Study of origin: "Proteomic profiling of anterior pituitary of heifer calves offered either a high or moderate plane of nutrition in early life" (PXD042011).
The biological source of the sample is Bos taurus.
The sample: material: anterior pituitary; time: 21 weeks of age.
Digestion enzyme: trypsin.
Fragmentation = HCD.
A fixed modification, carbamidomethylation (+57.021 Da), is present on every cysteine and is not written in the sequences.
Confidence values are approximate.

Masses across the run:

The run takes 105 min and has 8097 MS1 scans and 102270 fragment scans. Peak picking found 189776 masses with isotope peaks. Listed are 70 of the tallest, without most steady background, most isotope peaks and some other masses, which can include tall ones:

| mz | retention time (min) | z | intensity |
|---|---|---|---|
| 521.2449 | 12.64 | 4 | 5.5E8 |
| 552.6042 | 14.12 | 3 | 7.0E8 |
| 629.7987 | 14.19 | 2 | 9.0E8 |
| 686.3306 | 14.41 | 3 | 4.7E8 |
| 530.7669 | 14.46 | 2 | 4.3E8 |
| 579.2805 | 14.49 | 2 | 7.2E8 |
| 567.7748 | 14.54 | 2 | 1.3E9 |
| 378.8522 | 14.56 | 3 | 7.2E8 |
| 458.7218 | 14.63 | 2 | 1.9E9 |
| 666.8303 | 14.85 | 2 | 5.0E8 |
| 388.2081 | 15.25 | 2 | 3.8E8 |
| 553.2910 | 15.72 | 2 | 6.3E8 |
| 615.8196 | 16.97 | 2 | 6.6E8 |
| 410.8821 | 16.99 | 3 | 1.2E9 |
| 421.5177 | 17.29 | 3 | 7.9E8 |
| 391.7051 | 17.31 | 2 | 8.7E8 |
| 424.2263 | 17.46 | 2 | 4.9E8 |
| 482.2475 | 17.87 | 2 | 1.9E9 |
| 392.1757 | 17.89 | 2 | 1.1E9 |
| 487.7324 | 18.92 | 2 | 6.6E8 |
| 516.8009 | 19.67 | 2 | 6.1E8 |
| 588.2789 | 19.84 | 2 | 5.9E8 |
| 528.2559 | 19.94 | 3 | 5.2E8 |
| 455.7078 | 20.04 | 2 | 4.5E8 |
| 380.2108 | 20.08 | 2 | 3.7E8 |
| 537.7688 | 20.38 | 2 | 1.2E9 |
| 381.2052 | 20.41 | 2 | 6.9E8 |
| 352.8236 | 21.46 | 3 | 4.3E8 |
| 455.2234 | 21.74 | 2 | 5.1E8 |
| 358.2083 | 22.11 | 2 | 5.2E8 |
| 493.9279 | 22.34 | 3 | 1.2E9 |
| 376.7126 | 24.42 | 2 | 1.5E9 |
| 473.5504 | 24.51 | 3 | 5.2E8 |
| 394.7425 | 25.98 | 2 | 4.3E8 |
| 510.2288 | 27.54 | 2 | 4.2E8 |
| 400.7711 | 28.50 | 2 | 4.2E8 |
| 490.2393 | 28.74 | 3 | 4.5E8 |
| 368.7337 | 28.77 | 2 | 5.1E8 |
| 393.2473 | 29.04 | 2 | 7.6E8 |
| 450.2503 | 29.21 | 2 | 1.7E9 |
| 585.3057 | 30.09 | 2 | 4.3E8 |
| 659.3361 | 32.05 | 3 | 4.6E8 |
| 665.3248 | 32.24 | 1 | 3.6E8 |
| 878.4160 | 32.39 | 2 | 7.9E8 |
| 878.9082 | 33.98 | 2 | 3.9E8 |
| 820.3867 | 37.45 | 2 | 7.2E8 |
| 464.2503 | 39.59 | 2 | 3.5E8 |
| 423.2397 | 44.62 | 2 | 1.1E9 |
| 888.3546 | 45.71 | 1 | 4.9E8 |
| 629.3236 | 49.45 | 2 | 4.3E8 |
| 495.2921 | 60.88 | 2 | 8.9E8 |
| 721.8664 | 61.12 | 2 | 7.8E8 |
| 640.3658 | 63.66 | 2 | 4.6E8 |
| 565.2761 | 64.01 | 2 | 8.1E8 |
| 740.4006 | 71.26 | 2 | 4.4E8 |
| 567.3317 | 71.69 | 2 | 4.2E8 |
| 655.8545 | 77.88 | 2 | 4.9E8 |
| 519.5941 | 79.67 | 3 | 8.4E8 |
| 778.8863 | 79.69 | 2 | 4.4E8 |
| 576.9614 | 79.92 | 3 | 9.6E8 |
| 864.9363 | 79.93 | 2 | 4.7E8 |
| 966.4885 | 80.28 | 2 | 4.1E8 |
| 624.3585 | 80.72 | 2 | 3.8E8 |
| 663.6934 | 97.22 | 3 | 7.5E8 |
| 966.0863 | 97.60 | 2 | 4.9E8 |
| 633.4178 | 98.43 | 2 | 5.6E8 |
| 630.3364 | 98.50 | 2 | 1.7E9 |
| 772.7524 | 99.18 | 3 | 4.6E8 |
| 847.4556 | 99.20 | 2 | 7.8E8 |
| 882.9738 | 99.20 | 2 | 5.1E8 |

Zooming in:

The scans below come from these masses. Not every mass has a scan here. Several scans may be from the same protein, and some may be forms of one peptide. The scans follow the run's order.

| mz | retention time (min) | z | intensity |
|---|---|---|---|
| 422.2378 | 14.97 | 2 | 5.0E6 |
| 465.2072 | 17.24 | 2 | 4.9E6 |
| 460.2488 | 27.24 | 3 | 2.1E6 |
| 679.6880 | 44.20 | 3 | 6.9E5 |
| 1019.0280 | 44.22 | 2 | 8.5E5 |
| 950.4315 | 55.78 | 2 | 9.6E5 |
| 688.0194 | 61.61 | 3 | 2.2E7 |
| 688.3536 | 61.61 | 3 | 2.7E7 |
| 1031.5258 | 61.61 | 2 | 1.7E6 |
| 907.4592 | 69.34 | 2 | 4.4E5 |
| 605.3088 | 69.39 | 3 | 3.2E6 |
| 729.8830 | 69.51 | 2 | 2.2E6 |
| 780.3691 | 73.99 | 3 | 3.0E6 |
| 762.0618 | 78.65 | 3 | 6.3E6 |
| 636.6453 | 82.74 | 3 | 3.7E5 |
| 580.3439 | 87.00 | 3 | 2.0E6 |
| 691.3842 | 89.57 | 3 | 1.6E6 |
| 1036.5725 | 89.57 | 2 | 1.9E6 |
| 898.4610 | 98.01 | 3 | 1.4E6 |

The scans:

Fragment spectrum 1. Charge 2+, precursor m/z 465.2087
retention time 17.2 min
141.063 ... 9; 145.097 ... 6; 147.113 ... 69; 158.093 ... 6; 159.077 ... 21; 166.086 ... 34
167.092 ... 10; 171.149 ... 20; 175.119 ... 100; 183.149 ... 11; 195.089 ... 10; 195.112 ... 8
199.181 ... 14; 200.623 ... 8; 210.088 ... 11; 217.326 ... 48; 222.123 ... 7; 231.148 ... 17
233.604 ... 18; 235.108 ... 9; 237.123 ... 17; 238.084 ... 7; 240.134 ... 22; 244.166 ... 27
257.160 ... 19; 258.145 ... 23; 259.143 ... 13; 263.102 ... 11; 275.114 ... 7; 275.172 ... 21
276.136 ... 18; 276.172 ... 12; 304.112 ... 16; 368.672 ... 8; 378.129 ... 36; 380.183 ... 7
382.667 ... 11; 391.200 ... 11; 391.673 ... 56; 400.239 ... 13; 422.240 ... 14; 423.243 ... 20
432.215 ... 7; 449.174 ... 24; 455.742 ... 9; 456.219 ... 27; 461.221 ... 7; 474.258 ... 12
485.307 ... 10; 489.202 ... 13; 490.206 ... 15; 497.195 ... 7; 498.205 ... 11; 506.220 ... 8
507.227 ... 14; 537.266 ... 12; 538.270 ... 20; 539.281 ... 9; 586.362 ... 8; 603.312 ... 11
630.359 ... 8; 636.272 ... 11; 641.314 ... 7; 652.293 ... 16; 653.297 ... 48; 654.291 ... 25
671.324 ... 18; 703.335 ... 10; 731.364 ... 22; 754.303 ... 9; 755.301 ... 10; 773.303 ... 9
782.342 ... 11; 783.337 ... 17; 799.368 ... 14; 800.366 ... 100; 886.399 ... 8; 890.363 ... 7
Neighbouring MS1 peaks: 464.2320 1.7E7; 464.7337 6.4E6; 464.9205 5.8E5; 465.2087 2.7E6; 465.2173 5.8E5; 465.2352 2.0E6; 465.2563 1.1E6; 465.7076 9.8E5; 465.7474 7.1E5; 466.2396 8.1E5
Leading candidate: none found

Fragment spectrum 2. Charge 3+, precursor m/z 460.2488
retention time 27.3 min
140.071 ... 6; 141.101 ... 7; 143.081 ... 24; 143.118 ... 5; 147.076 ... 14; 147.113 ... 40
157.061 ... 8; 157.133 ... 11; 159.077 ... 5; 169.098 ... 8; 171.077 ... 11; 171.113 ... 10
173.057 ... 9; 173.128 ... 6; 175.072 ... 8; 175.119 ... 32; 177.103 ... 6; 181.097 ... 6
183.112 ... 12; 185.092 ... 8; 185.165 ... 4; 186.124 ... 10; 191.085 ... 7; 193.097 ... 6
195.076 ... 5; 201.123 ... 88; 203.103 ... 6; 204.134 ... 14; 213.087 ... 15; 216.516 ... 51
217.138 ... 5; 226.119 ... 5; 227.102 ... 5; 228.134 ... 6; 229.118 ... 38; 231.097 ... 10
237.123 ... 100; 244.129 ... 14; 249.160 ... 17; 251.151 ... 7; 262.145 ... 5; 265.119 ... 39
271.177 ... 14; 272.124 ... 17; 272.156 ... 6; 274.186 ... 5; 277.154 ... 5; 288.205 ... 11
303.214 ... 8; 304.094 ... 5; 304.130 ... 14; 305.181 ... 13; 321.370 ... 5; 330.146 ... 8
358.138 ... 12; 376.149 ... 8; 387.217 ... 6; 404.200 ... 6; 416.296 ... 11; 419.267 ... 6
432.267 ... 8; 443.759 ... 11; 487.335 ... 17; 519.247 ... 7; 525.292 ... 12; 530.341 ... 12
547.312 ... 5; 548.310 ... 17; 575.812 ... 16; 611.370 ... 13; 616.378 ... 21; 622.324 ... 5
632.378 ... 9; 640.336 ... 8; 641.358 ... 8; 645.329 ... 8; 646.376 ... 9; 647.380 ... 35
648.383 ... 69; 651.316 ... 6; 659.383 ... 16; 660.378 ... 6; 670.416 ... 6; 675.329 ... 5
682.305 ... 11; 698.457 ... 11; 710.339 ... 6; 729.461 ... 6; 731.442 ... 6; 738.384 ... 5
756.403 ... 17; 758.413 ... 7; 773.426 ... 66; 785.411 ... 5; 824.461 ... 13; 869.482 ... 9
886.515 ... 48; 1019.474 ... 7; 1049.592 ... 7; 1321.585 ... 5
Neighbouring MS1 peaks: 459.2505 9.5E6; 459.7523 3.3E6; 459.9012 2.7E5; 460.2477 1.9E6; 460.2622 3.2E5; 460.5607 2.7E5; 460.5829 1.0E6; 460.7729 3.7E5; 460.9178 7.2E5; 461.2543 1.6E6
Leading candidate: VETYLNENLRK
Match probability: 0.99
Protein: Structural maintenance of chromosomes protein 3 (SMC3, O97594)
Peak identities:
| m/z | ion |
|---|---|
| 147.113 | y1 |
| 303.214 | y2 |
| 416.296 | y3 |
| 530.341 | y4 |
| 659.383 | y5 |
| 773.426 | y6 |
| 387.217 | y6 2+ |
| 886.515 | y7 |
| 443.759 | y7 2+ |
| 525.292 | y8 2+ |
| 575.812 | y9 2+ |
| 640.336 | y10 2+ |
| 229.118 | b2 |
| 756.403 | y6-NH3 |
| 869.482 | y7-NH3 |
| 201.123 | a2 |
| 358.138 | NEN internal |
Looks chimeric with: DGVVEITGK [z=2] - b2 173.057, y2 204.134, b3 272.124, y3 305.181, y5 547.312, y6 646.376

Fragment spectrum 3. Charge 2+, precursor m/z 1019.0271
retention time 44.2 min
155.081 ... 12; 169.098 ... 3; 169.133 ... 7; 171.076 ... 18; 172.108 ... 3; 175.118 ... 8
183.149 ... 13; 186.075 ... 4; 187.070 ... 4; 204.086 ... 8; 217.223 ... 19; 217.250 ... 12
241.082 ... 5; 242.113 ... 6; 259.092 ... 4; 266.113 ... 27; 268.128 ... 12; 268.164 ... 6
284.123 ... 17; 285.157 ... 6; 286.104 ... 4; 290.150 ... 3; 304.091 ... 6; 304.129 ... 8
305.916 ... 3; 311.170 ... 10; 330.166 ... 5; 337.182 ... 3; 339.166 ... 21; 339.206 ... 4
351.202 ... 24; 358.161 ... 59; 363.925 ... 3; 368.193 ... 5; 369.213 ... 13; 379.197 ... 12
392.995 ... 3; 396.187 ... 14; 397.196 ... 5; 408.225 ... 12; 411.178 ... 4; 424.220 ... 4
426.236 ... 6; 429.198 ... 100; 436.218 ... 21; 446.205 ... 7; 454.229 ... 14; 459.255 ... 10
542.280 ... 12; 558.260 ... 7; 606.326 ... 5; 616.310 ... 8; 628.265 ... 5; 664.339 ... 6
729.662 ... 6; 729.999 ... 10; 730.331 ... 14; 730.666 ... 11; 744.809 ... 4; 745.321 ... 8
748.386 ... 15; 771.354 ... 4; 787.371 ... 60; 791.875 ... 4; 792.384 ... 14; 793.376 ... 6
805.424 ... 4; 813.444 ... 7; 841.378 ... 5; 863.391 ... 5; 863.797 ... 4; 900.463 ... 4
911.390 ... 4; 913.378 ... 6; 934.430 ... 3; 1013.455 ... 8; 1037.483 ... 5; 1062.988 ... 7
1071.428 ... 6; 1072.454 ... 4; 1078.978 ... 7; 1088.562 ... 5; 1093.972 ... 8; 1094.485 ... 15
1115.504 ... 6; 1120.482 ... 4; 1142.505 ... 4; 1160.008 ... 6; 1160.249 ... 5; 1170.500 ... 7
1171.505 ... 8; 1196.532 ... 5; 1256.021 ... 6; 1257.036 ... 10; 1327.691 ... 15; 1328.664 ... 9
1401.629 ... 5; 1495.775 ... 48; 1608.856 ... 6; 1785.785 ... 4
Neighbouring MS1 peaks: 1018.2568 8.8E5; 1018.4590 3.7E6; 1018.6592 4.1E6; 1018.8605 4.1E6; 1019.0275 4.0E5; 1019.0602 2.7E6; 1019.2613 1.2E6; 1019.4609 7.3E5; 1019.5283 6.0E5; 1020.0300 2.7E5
Leading candidate: [Acetyl]-SEVALPAPAASTSPEKPSAGK
Match probability: 0.90
Protein: Histone H1.1 (H1-1, G3N131)
Peak identities:
| m/z | ion |
|---|---|
| 459.255 | y5 |
| 813.444 | y8 |
| 900.463 | y9 |
| 1088.562 | y11 |
| 1327.691 | y14 |
| 664.339 | y14 2+ |
| 1495.775 | y16 |
| 748.386 | y16 2+ |
| 1608.856 | y17 |
| 259.092 | b2 |
| 358.161 | b3 |
| 429.198 | b4 |
| 542.280 | b5 |
| 241.082 | b2-H2O |
| 330.166 | a3 |
| 311.170 | APAA internal |
| 408.225 | PAPAA internal |

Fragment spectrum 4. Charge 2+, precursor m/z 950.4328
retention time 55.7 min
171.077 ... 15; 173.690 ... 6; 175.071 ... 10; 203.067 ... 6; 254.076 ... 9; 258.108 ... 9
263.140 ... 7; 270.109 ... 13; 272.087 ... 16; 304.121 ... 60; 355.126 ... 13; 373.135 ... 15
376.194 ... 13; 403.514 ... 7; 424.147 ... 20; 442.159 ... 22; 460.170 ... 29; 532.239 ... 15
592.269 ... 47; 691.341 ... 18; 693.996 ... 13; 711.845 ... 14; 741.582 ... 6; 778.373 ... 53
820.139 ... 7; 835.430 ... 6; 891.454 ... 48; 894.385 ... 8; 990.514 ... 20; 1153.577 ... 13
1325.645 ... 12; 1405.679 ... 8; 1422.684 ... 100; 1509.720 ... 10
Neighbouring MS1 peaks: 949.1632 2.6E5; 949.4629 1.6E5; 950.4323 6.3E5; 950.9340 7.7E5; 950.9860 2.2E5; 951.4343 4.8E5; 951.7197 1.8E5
Leading candidate: DSSTSPGDYVLSVSENSR
Match probability: 0.99
Protein: Adapter molecule crk (CRK, E1BQ32)
Peak identities:
| m/z | ion |
|---|---|
| 376.194 | y3 |
| 592.269 | y5 |
| 691.341 | y6 |
| 778.373 | y7 |
| 891.454 | y8 |
| 990.514 | y9 |
| 1153.577 | y10 |
| 1325.645 | y12 |
| 1422.684 | y13 |
| 711.845 | y13 2+ |
| 1509.720 | y14 |
| 203.067 | b2 |
| 1405.679 | y13-NH3 |
| 272.087 | b3-H2O |
| 373.135 | b4-H2O |
| 460.170 | b5-H2O |
| 175.071 | a2 |
| 263.140 | YV internal |
| 270.109 | PGD internal |
| 532.239 | PGDYV internal |

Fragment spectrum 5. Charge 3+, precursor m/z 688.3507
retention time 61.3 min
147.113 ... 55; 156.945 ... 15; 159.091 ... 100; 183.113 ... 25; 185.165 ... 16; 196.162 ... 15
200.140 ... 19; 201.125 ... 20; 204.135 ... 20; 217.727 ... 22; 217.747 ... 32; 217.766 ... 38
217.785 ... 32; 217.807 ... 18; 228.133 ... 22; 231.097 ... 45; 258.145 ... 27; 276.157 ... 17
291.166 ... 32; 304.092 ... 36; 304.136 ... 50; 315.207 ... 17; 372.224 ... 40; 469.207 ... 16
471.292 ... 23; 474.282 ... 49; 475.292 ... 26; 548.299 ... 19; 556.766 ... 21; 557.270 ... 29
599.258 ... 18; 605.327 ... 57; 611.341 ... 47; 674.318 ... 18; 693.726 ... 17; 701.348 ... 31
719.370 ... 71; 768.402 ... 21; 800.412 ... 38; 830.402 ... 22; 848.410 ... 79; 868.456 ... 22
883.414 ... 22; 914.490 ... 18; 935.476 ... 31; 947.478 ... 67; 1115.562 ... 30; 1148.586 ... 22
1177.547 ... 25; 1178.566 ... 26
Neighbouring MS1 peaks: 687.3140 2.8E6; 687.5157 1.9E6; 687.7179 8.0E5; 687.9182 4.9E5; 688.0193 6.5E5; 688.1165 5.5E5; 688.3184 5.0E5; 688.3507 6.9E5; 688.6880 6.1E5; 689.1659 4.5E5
Leading candidate: QKGPDFLVTEVENGGSLGSK via the M+1 peak
Match probability: 0.90
Protein: Pyruvate kinase (PKM2, Q3ZC87)
Peak identities:
| m/z | ion |
|---|---|
| 147.113 | y1 |
| 291.166 | y3 |
| 548.299 | y6 |
| 605.327 | y7 |
| 719.370 | y8 |
| 848.410 | y9 |
| 947.478 | y10 |
| 1177.547 | y12 |
| 1115.562 | b10 |
| 701.348 | y8-H2O |
| 830.402 | y9-H2O |
| 768.402 | b7-H2O |
| 868.456 | b8-NH3 |
| 258.145 | GSL internal |

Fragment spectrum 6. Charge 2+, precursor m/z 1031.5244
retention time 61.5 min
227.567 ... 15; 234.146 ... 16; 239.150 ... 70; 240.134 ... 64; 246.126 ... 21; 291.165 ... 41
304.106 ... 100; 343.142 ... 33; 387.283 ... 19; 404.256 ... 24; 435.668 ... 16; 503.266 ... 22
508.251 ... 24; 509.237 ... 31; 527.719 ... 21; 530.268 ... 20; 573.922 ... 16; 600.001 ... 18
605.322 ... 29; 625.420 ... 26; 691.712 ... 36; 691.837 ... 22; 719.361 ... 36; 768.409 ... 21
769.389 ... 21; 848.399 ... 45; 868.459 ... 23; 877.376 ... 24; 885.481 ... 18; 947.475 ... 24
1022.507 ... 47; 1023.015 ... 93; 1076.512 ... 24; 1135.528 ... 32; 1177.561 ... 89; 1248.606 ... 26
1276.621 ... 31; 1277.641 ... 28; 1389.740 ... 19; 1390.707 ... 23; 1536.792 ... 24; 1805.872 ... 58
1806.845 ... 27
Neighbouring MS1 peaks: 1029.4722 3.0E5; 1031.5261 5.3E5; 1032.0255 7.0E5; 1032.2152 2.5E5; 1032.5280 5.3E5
Leading candidate: QKGPDFLVTEVENGGSLGSK
Match probability: 0.99
Protein: Pyruvate kinase (PKM2, Q3ZC87)
Peak identities:
| m/z | ion |
|---|---|
| 234.146 | y2 |
| 291.165 | y3 |
| 404.256 | y4 |
| 605.322 | y7 |
| 719.361 | y8 |
| 848.399 | y9 |
| 947.475 | y10 |
| 1076.512 | y11 |
| 1177.561 | y12 |
| 1276.621 | y13 |
| 1389.740 | y14 |
| 1536.792 | y15 |
| 1805.872 | y18 |
| 885.481 | b8 |
| 239.150 | b2-H2O |
| 240.134 | b2-NH3 |
| 508.251 | b5-H2O |
| 509.237 | b5-NH3 |
| 768.409 | b7-H2O |
| 769.389 | b7-NH3 |
| 868.459 | b8-NH3 |
| 1022.507 | precursor-H2O 2+ |
| 1023.015 | precursor-NH3 2+ |

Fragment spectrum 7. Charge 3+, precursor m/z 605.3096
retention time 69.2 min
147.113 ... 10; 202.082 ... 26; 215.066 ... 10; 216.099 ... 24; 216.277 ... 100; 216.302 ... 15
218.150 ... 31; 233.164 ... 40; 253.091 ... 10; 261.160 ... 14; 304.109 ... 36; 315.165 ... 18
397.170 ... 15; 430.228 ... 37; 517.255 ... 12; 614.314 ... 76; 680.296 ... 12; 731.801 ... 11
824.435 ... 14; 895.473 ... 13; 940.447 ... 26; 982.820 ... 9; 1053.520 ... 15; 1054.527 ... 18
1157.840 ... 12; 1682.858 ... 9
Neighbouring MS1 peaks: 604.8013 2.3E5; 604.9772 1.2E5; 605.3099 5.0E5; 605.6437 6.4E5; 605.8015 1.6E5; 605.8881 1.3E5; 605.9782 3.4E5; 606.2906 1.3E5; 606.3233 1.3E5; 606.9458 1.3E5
Leading candidate: FLLDHQGELFPSPDAK
Match probability: 0.99
Protein: Rho GTPase activating protein 1 (ARHGAP1, F6RWK1)
Peak identities:
| m/z | ion |
|---|---|
| 147.113 | y1 |
| 218.150 | y2 |
| 430.228 | y4 |
| 517.255 | y5 |
| 614.314 | y6 |
| 261.160 | b2 |
| 940.447 | b8 |
| 1053.520 | b9 |
| 315.165 | y3-H2O |
| 233.164 | a2 |
| 253.091 | DH internal |
| 397.170 | PSPD internal |
| 1054.527 | b9 isotope |

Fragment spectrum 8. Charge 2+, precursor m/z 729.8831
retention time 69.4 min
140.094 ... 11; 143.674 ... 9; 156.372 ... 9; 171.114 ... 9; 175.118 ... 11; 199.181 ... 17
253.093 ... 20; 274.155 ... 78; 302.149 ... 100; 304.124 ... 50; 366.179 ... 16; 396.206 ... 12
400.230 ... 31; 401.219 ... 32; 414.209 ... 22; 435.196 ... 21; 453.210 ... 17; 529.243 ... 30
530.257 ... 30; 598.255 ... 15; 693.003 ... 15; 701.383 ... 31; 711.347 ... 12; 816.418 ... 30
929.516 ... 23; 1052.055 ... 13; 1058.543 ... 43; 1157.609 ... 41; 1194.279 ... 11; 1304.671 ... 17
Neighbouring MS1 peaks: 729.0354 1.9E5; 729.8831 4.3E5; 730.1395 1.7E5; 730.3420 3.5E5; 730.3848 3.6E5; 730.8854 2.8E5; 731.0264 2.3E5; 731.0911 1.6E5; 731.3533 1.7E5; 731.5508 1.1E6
Leading candidate: unknown

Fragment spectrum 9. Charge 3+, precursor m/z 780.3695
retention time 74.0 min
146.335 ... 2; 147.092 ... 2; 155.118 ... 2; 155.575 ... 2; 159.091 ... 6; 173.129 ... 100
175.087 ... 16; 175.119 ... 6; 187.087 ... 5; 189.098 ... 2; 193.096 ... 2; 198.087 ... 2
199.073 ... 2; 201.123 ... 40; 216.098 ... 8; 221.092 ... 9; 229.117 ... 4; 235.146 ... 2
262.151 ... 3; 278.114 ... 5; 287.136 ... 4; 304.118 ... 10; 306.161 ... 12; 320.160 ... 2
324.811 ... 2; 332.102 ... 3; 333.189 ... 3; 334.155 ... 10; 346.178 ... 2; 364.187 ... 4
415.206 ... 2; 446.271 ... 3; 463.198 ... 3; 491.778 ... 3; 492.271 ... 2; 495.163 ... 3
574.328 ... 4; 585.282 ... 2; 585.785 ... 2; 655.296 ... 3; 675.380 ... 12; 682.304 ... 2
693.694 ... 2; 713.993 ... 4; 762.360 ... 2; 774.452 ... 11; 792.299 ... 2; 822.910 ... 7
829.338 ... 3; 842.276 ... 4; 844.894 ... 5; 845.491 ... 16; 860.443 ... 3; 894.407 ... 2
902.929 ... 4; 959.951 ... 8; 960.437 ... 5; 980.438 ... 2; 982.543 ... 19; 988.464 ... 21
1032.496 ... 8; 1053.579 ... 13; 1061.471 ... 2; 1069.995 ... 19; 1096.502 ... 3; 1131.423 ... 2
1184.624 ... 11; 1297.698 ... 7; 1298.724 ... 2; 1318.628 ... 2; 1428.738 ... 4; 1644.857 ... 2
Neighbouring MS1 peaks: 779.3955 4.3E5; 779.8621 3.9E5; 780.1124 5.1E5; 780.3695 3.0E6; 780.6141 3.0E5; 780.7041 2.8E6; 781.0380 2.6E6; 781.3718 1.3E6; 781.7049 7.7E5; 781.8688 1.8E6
Leading candidate: TVYGGGCSEMLMAHAVTQLASR
Match probability: 0.99
Protein: T-complex protein 1 subunit beta (CCT2, Q3ZBH0)
Peak identities:
| m/z | ion |
|---|---|
| 175.119 | y1 |
| 262.151 | y2 |
| 333.189 | y3 |
| 446.271 | y4 |
| 574.328 | y5 |
| 675.380 | y6 |
| 774.452 | y7 |
| 845.491 | y8 |
| 982.543 | y9 |
| 491.778 | y9 2+ |
| 1053.579 | y10 |
| 1184.624 | y11 |
| 1297.698 | y12 |
| 1428.738 | y13 |
| 822.910 | y15 2+ |
| 902.929 | y16 2+ |
| 959.951 | y18 2+ |
| 988.464 | y19 2+ |
| 1069.995 | y20 2+ |
| 201.123 | b2 |
| 364.187 | b3 |
| 894.407 | y16-NH3 2+ |
| 1061.471 | y20-NH3 2+ |
| 346.178 | b3-H2O |
| 173.129 | a2 |
| 193.096 | YG-CO internal |
| 221.092 | YG internal |
| 278.114 | YGG internal |
| 320.160 | VYG internal |
| 332.102 | GGGC internal |

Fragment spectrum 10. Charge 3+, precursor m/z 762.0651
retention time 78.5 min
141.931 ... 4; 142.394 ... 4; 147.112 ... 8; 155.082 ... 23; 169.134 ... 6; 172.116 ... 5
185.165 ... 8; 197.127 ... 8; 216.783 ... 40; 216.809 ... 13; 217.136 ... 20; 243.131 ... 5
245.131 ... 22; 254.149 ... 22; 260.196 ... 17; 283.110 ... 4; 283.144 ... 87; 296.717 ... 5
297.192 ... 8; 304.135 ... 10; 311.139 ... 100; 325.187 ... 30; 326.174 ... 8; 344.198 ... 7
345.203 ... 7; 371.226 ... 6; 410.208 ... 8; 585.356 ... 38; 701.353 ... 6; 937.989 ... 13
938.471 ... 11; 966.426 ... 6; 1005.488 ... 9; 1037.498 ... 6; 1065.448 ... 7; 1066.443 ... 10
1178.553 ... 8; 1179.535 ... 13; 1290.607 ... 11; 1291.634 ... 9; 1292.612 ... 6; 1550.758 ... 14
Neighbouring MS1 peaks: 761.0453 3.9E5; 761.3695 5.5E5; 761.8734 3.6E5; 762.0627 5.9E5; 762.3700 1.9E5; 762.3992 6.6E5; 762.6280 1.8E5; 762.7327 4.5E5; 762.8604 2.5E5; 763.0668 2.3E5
Leading candidate: none found

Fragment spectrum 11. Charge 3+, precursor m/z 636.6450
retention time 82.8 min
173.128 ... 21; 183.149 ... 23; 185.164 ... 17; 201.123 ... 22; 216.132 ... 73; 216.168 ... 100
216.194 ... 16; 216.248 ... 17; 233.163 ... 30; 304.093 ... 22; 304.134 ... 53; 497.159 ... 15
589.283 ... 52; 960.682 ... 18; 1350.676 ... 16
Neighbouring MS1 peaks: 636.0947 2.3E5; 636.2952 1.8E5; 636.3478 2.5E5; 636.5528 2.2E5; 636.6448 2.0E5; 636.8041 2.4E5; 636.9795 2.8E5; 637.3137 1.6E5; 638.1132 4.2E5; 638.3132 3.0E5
Leading candidate: unidentified

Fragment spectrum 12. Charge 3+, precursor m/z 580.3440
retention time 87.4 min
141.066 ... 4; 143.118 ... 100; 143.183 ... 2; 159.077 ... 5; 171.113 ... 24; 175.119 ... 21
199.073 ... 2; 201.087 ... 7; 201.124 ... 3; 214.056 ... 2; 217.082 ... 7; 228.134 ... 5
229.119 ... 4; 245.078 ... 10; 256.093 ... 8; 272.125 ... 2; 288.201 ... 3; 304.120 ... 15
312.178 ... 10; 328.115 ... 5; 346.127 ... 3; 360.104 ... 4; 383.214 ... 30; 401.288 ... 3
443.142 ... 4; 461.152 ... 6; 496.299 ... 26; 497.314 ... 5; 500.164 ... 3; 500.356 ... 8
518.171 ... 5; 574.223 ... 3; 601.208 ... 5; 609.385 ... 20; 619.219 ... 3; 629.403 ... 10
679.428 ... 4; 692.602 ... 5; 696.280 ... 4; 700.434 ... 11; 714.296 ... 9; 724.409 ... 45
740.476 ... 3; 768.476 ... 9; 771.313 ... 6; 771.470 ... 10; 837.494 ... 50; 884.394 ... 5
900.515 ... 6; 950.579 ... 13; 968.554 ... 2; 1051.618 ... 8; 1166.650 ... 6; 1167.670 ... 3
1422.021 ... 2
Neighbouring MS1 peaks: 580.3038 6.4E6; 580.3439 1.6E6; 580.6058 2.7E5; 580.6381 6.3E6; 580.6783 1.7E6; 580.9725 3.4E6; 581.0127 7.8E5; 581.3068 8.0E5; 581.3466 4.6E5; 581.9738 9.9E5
Leading candidate: RQVLLSAAEAAEVILR
Match probability: 0.99
Protein: T-complex protein 1 subunit beta (CCT2, Q3ZBH0)
Peak identities:
| m/z | ion |
|---|---|
| 175.119 | y1 |
| 288.201 | y2 |
| 401.288 | y3 |
| 500.356 | y4 |
| 629.403 | y5 |
| 700.434 | y6 |
| 771.470 | y7 |
| 900.515 | y8 |
| 497.314 | b4 |
| 768.476 | b7 |
| 968.554 | b9 |
| 679.428 | b6-H2O |
| 740.476 | a7 |
Looks chimeric with: GLGTDEDTIIDIIAHR [z=3] - b2 171.113, b3 228.134, y2 312.178, y3 383.214, y4 496.299, y5 609.385, y6 724.409, y7 837.494, y8 950.579, y10 1166.650

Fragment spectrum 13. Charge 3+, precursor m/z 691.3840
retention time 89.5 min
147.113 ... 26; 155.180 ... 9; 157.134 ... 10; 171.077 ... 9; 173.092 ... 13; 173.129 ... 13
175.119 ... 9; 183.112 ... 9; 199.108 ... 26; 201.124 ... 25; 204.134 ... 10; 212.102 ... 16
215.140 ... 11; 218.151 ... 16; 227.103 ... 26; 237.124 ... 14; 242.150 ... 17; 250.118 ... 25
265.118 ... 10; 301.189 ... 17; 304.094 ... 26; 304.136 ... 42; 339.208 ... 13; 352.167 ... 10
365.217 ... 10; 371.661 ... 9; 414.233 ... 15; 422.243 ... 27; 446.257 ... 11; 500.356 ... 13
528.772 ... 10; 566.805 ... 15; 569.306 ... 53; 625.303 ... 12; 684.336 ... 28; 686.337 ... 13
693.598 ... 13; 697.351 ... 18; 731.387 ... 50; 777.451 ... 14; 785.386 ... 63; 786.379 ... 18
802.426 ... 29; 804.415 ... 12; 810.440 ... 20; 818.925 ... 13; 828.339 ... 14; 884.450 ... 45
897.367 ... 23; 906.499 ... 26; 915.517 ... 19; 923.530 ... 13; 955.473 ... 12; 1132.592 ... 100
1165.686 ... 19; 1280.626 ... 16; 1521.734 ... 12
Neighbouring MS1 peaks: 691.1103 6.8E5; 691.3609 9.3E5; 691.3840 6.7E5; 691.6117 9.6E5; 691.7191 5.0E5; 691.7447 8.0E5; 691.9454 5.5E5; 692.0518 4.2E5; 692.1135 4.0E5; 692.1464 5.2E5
Leading candidate: ATLQALQTLPEENYLVLR
Match probability: 0.90
Protein: Rho GTPase activating protein 1 (ARHGAP1, F6RWK1)
Peak identities:
| m/z | ion |
|---|---|
| 175.119 | y1 |
| 500.356 | y4 |
| 777.451 | y6 |
| 906.499 | y7 |
| 1132.592 | y9 |
| 566.805 | y9 2+ |
| 173.092 | b2 |
| 414.233 | b4 |
| 810.440 | b8-NH3 |
| 923.530 | b9-NH3 |

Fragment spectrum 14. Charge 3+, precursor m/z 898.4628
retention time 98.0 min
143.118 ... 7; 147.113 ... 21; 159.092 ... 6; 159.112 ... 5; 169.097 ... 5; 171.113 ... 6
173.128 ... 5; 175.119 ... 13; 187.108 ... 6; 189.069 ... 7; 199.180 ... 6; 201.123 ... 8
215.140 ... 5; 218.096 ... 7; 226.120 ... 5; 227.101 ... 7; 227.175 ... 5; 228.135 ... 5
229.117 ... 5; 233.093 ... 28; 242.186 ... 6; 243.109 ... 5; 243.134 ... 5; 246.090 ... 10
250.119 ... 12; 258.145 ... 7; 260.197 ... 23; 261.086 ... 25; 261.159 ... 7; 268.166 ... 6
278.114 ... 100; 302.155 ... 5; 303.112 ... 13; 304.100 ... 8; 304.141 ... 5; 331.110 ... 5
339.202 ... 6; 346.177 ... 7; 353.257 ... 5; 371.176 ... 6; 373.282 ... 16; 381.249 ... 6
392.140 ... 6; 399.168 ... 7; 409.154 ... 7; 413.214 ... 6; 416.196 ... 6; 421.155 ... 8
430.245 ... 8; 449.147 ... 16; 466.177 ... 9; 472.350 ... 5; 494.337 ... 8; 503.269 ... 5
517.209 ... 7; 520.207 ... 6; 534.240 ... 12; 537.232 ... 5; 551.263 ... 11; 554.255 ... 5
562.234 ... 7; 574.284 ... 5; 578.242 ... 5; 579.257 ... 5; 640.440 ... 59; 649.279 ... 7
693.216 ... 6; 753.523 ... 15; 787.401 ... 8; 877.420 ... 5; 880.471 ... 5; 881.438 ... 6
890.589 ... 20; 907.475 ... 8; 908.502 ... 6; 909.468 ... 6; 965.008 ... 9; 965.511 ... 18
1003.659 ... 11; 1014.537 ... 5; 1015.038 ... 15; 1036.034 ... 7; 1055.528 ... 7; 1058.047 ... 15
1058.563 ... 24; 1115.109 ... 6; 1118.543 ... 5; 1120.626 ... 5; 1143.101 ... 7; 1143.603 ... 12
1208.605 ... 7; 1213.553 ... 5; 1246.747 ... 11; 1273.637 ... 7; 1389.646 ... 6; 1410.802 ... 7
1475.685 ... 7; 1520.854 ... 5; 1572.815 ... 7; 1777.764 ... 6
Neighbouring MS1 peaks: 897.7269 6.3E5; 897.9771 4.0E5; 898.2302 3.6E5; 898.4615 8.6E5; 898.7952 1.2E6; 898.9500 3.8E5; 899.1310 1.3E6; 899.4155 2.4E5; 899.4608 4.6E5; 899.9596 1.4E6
Leading candidate: YNMGLSVDFEQYNELHLPAVILK
Match probability: 0.99
Protein: Rho GTPase activating protein 1 (ARHGAP1, F6RWK1)
Peak identities:
| m/z | ion |
|---|---|
| 147.113 | y1 |
| 260.197 | y2 |
| 373.282 | y3 |
| 472.350 | y4 |
| 640.440 | y6 |
| 753.523 | y7 |
| 890.589 | y8 |
| 1003.659 | y9 |
| 1246.747 | y11 |
| 965.008 | y16 2+ |
| 1014.537 | y17 2+ |
| 1058.047 | y18 2+ |
| 1143.101 | y20 2+ |
| 278.114 | b2 |
| 409.154 | b3 |
| 466.177 | b4 |
| 579.257 | b5 |
| 242.186 | y2-H2O |
| 1520.854 | y13-NH3 |
| 261.086 | b2-NH3 |
| 449.147 | b4-NH3 |
| 562.234 | b5-NH3 |
| 1208.605 | b21-H2O 2+ |
| 250.119 | a2 |
| 551.263 | a5 |
| 143.118 | GL-CO internal |
| 159.112 | SV-CO internal |
| 169.097 | PA internal |
| 171.113 | GL internal |
| 173.128 | LS-CO internal |
| 187.108 | SV internal |
| 189.069 | MG internal |
| 199.180 | IL-CO internal |
| 201.123 | LS internal |
| 215.140 | EL-CO internal |
| 218.096 | NM-CO internal |
| 227.175 | IL internal |
| 243.134 | EL internal |
| 246.090 | NM internal |
| 258.145 | GLS internal |
| 268.166 | PAV internal |
| 302.155 | MGL internal |
| 303.112 | NMG internal |
| 381.249 | LPAV internal |
| 416.196 | NMGL internal |
| 494.337 | PAVIL internal |
| 520.207 | DFEQ internal |
| 965.511 | y16 2+ isotope |
| 1143.603 | y20 2+ isotope |

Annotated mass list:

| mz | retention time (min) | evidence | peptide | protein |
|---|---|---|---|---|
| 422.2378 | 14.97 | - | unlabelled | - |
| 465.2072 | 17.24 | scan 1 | unlabelled | - |
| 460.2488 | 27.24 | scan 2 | VETYLNENLRK | SMC3 |
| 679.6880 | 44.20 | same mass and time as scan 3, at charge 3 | [Acetyl]-SEVALPAPAASTSPEKPSAGK | H1-1 |
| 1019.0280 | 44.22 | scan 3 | [Acetyl]-SEVALPAPAASTSPEKPSAGK | H1-1 |
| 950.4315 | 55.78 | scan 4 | DSSTSPGDYVLSVSENSR | CRK |
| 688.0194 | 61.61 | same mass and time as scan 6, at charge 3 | QKGPDFLVTEVENGGSLGSK | PKM2 |
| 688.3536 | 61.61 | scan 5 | QKGPDFLVTEVENGGSLGSK via the M+1 peak | PKM2 |
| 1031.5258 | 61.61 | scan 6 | QKGPDFLVTEVENGGSLGSK | PKM2 |
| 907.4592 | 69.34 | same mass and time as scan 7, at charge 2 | FLLDHQGELFPSPDAK | ARHGAP1 |
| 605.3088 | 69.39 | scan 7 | FLLDHQGELFPSPDAK | ARHGAP1 |
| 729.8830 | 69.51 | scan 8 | unlabelled | - |
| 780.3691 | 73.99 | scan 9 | TVYGGGCSEMLMAHAVTQLASR | CCT2 |
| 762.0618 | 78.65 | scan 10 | unlabelled | - |
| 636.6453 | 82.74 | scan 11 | unlabelled | - |
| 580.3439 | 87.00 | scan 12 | RQVLLSAAEAAEVILR | CCT2 |
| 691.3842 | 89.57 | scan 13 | ATLQALQTLPEENYLVLR | ARHGAP1 |
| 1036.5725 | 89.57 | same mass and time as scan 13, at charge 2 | ATLQALQTLPEENYLVLR | ARHGAP1 |
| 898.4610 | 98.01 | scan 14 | YNMGLSVDFEQYNELHLPAVILK | ARHGAP1 |

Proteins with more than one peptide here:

- Scans 7, 13 and 14: 3 peptides of Rho GTPase activating protein 1 (ARHGAP1, F6RWK1). These scans cover residues 297-319, 352-369 and 422-437 of its 439 residues.
- Scans 9 and 12: 2 peptides of T-complex protein 1 subunit beta (CCT2, Q3ZBH0). These scans cover residues 406-427 and 501-516 of its 535 residues.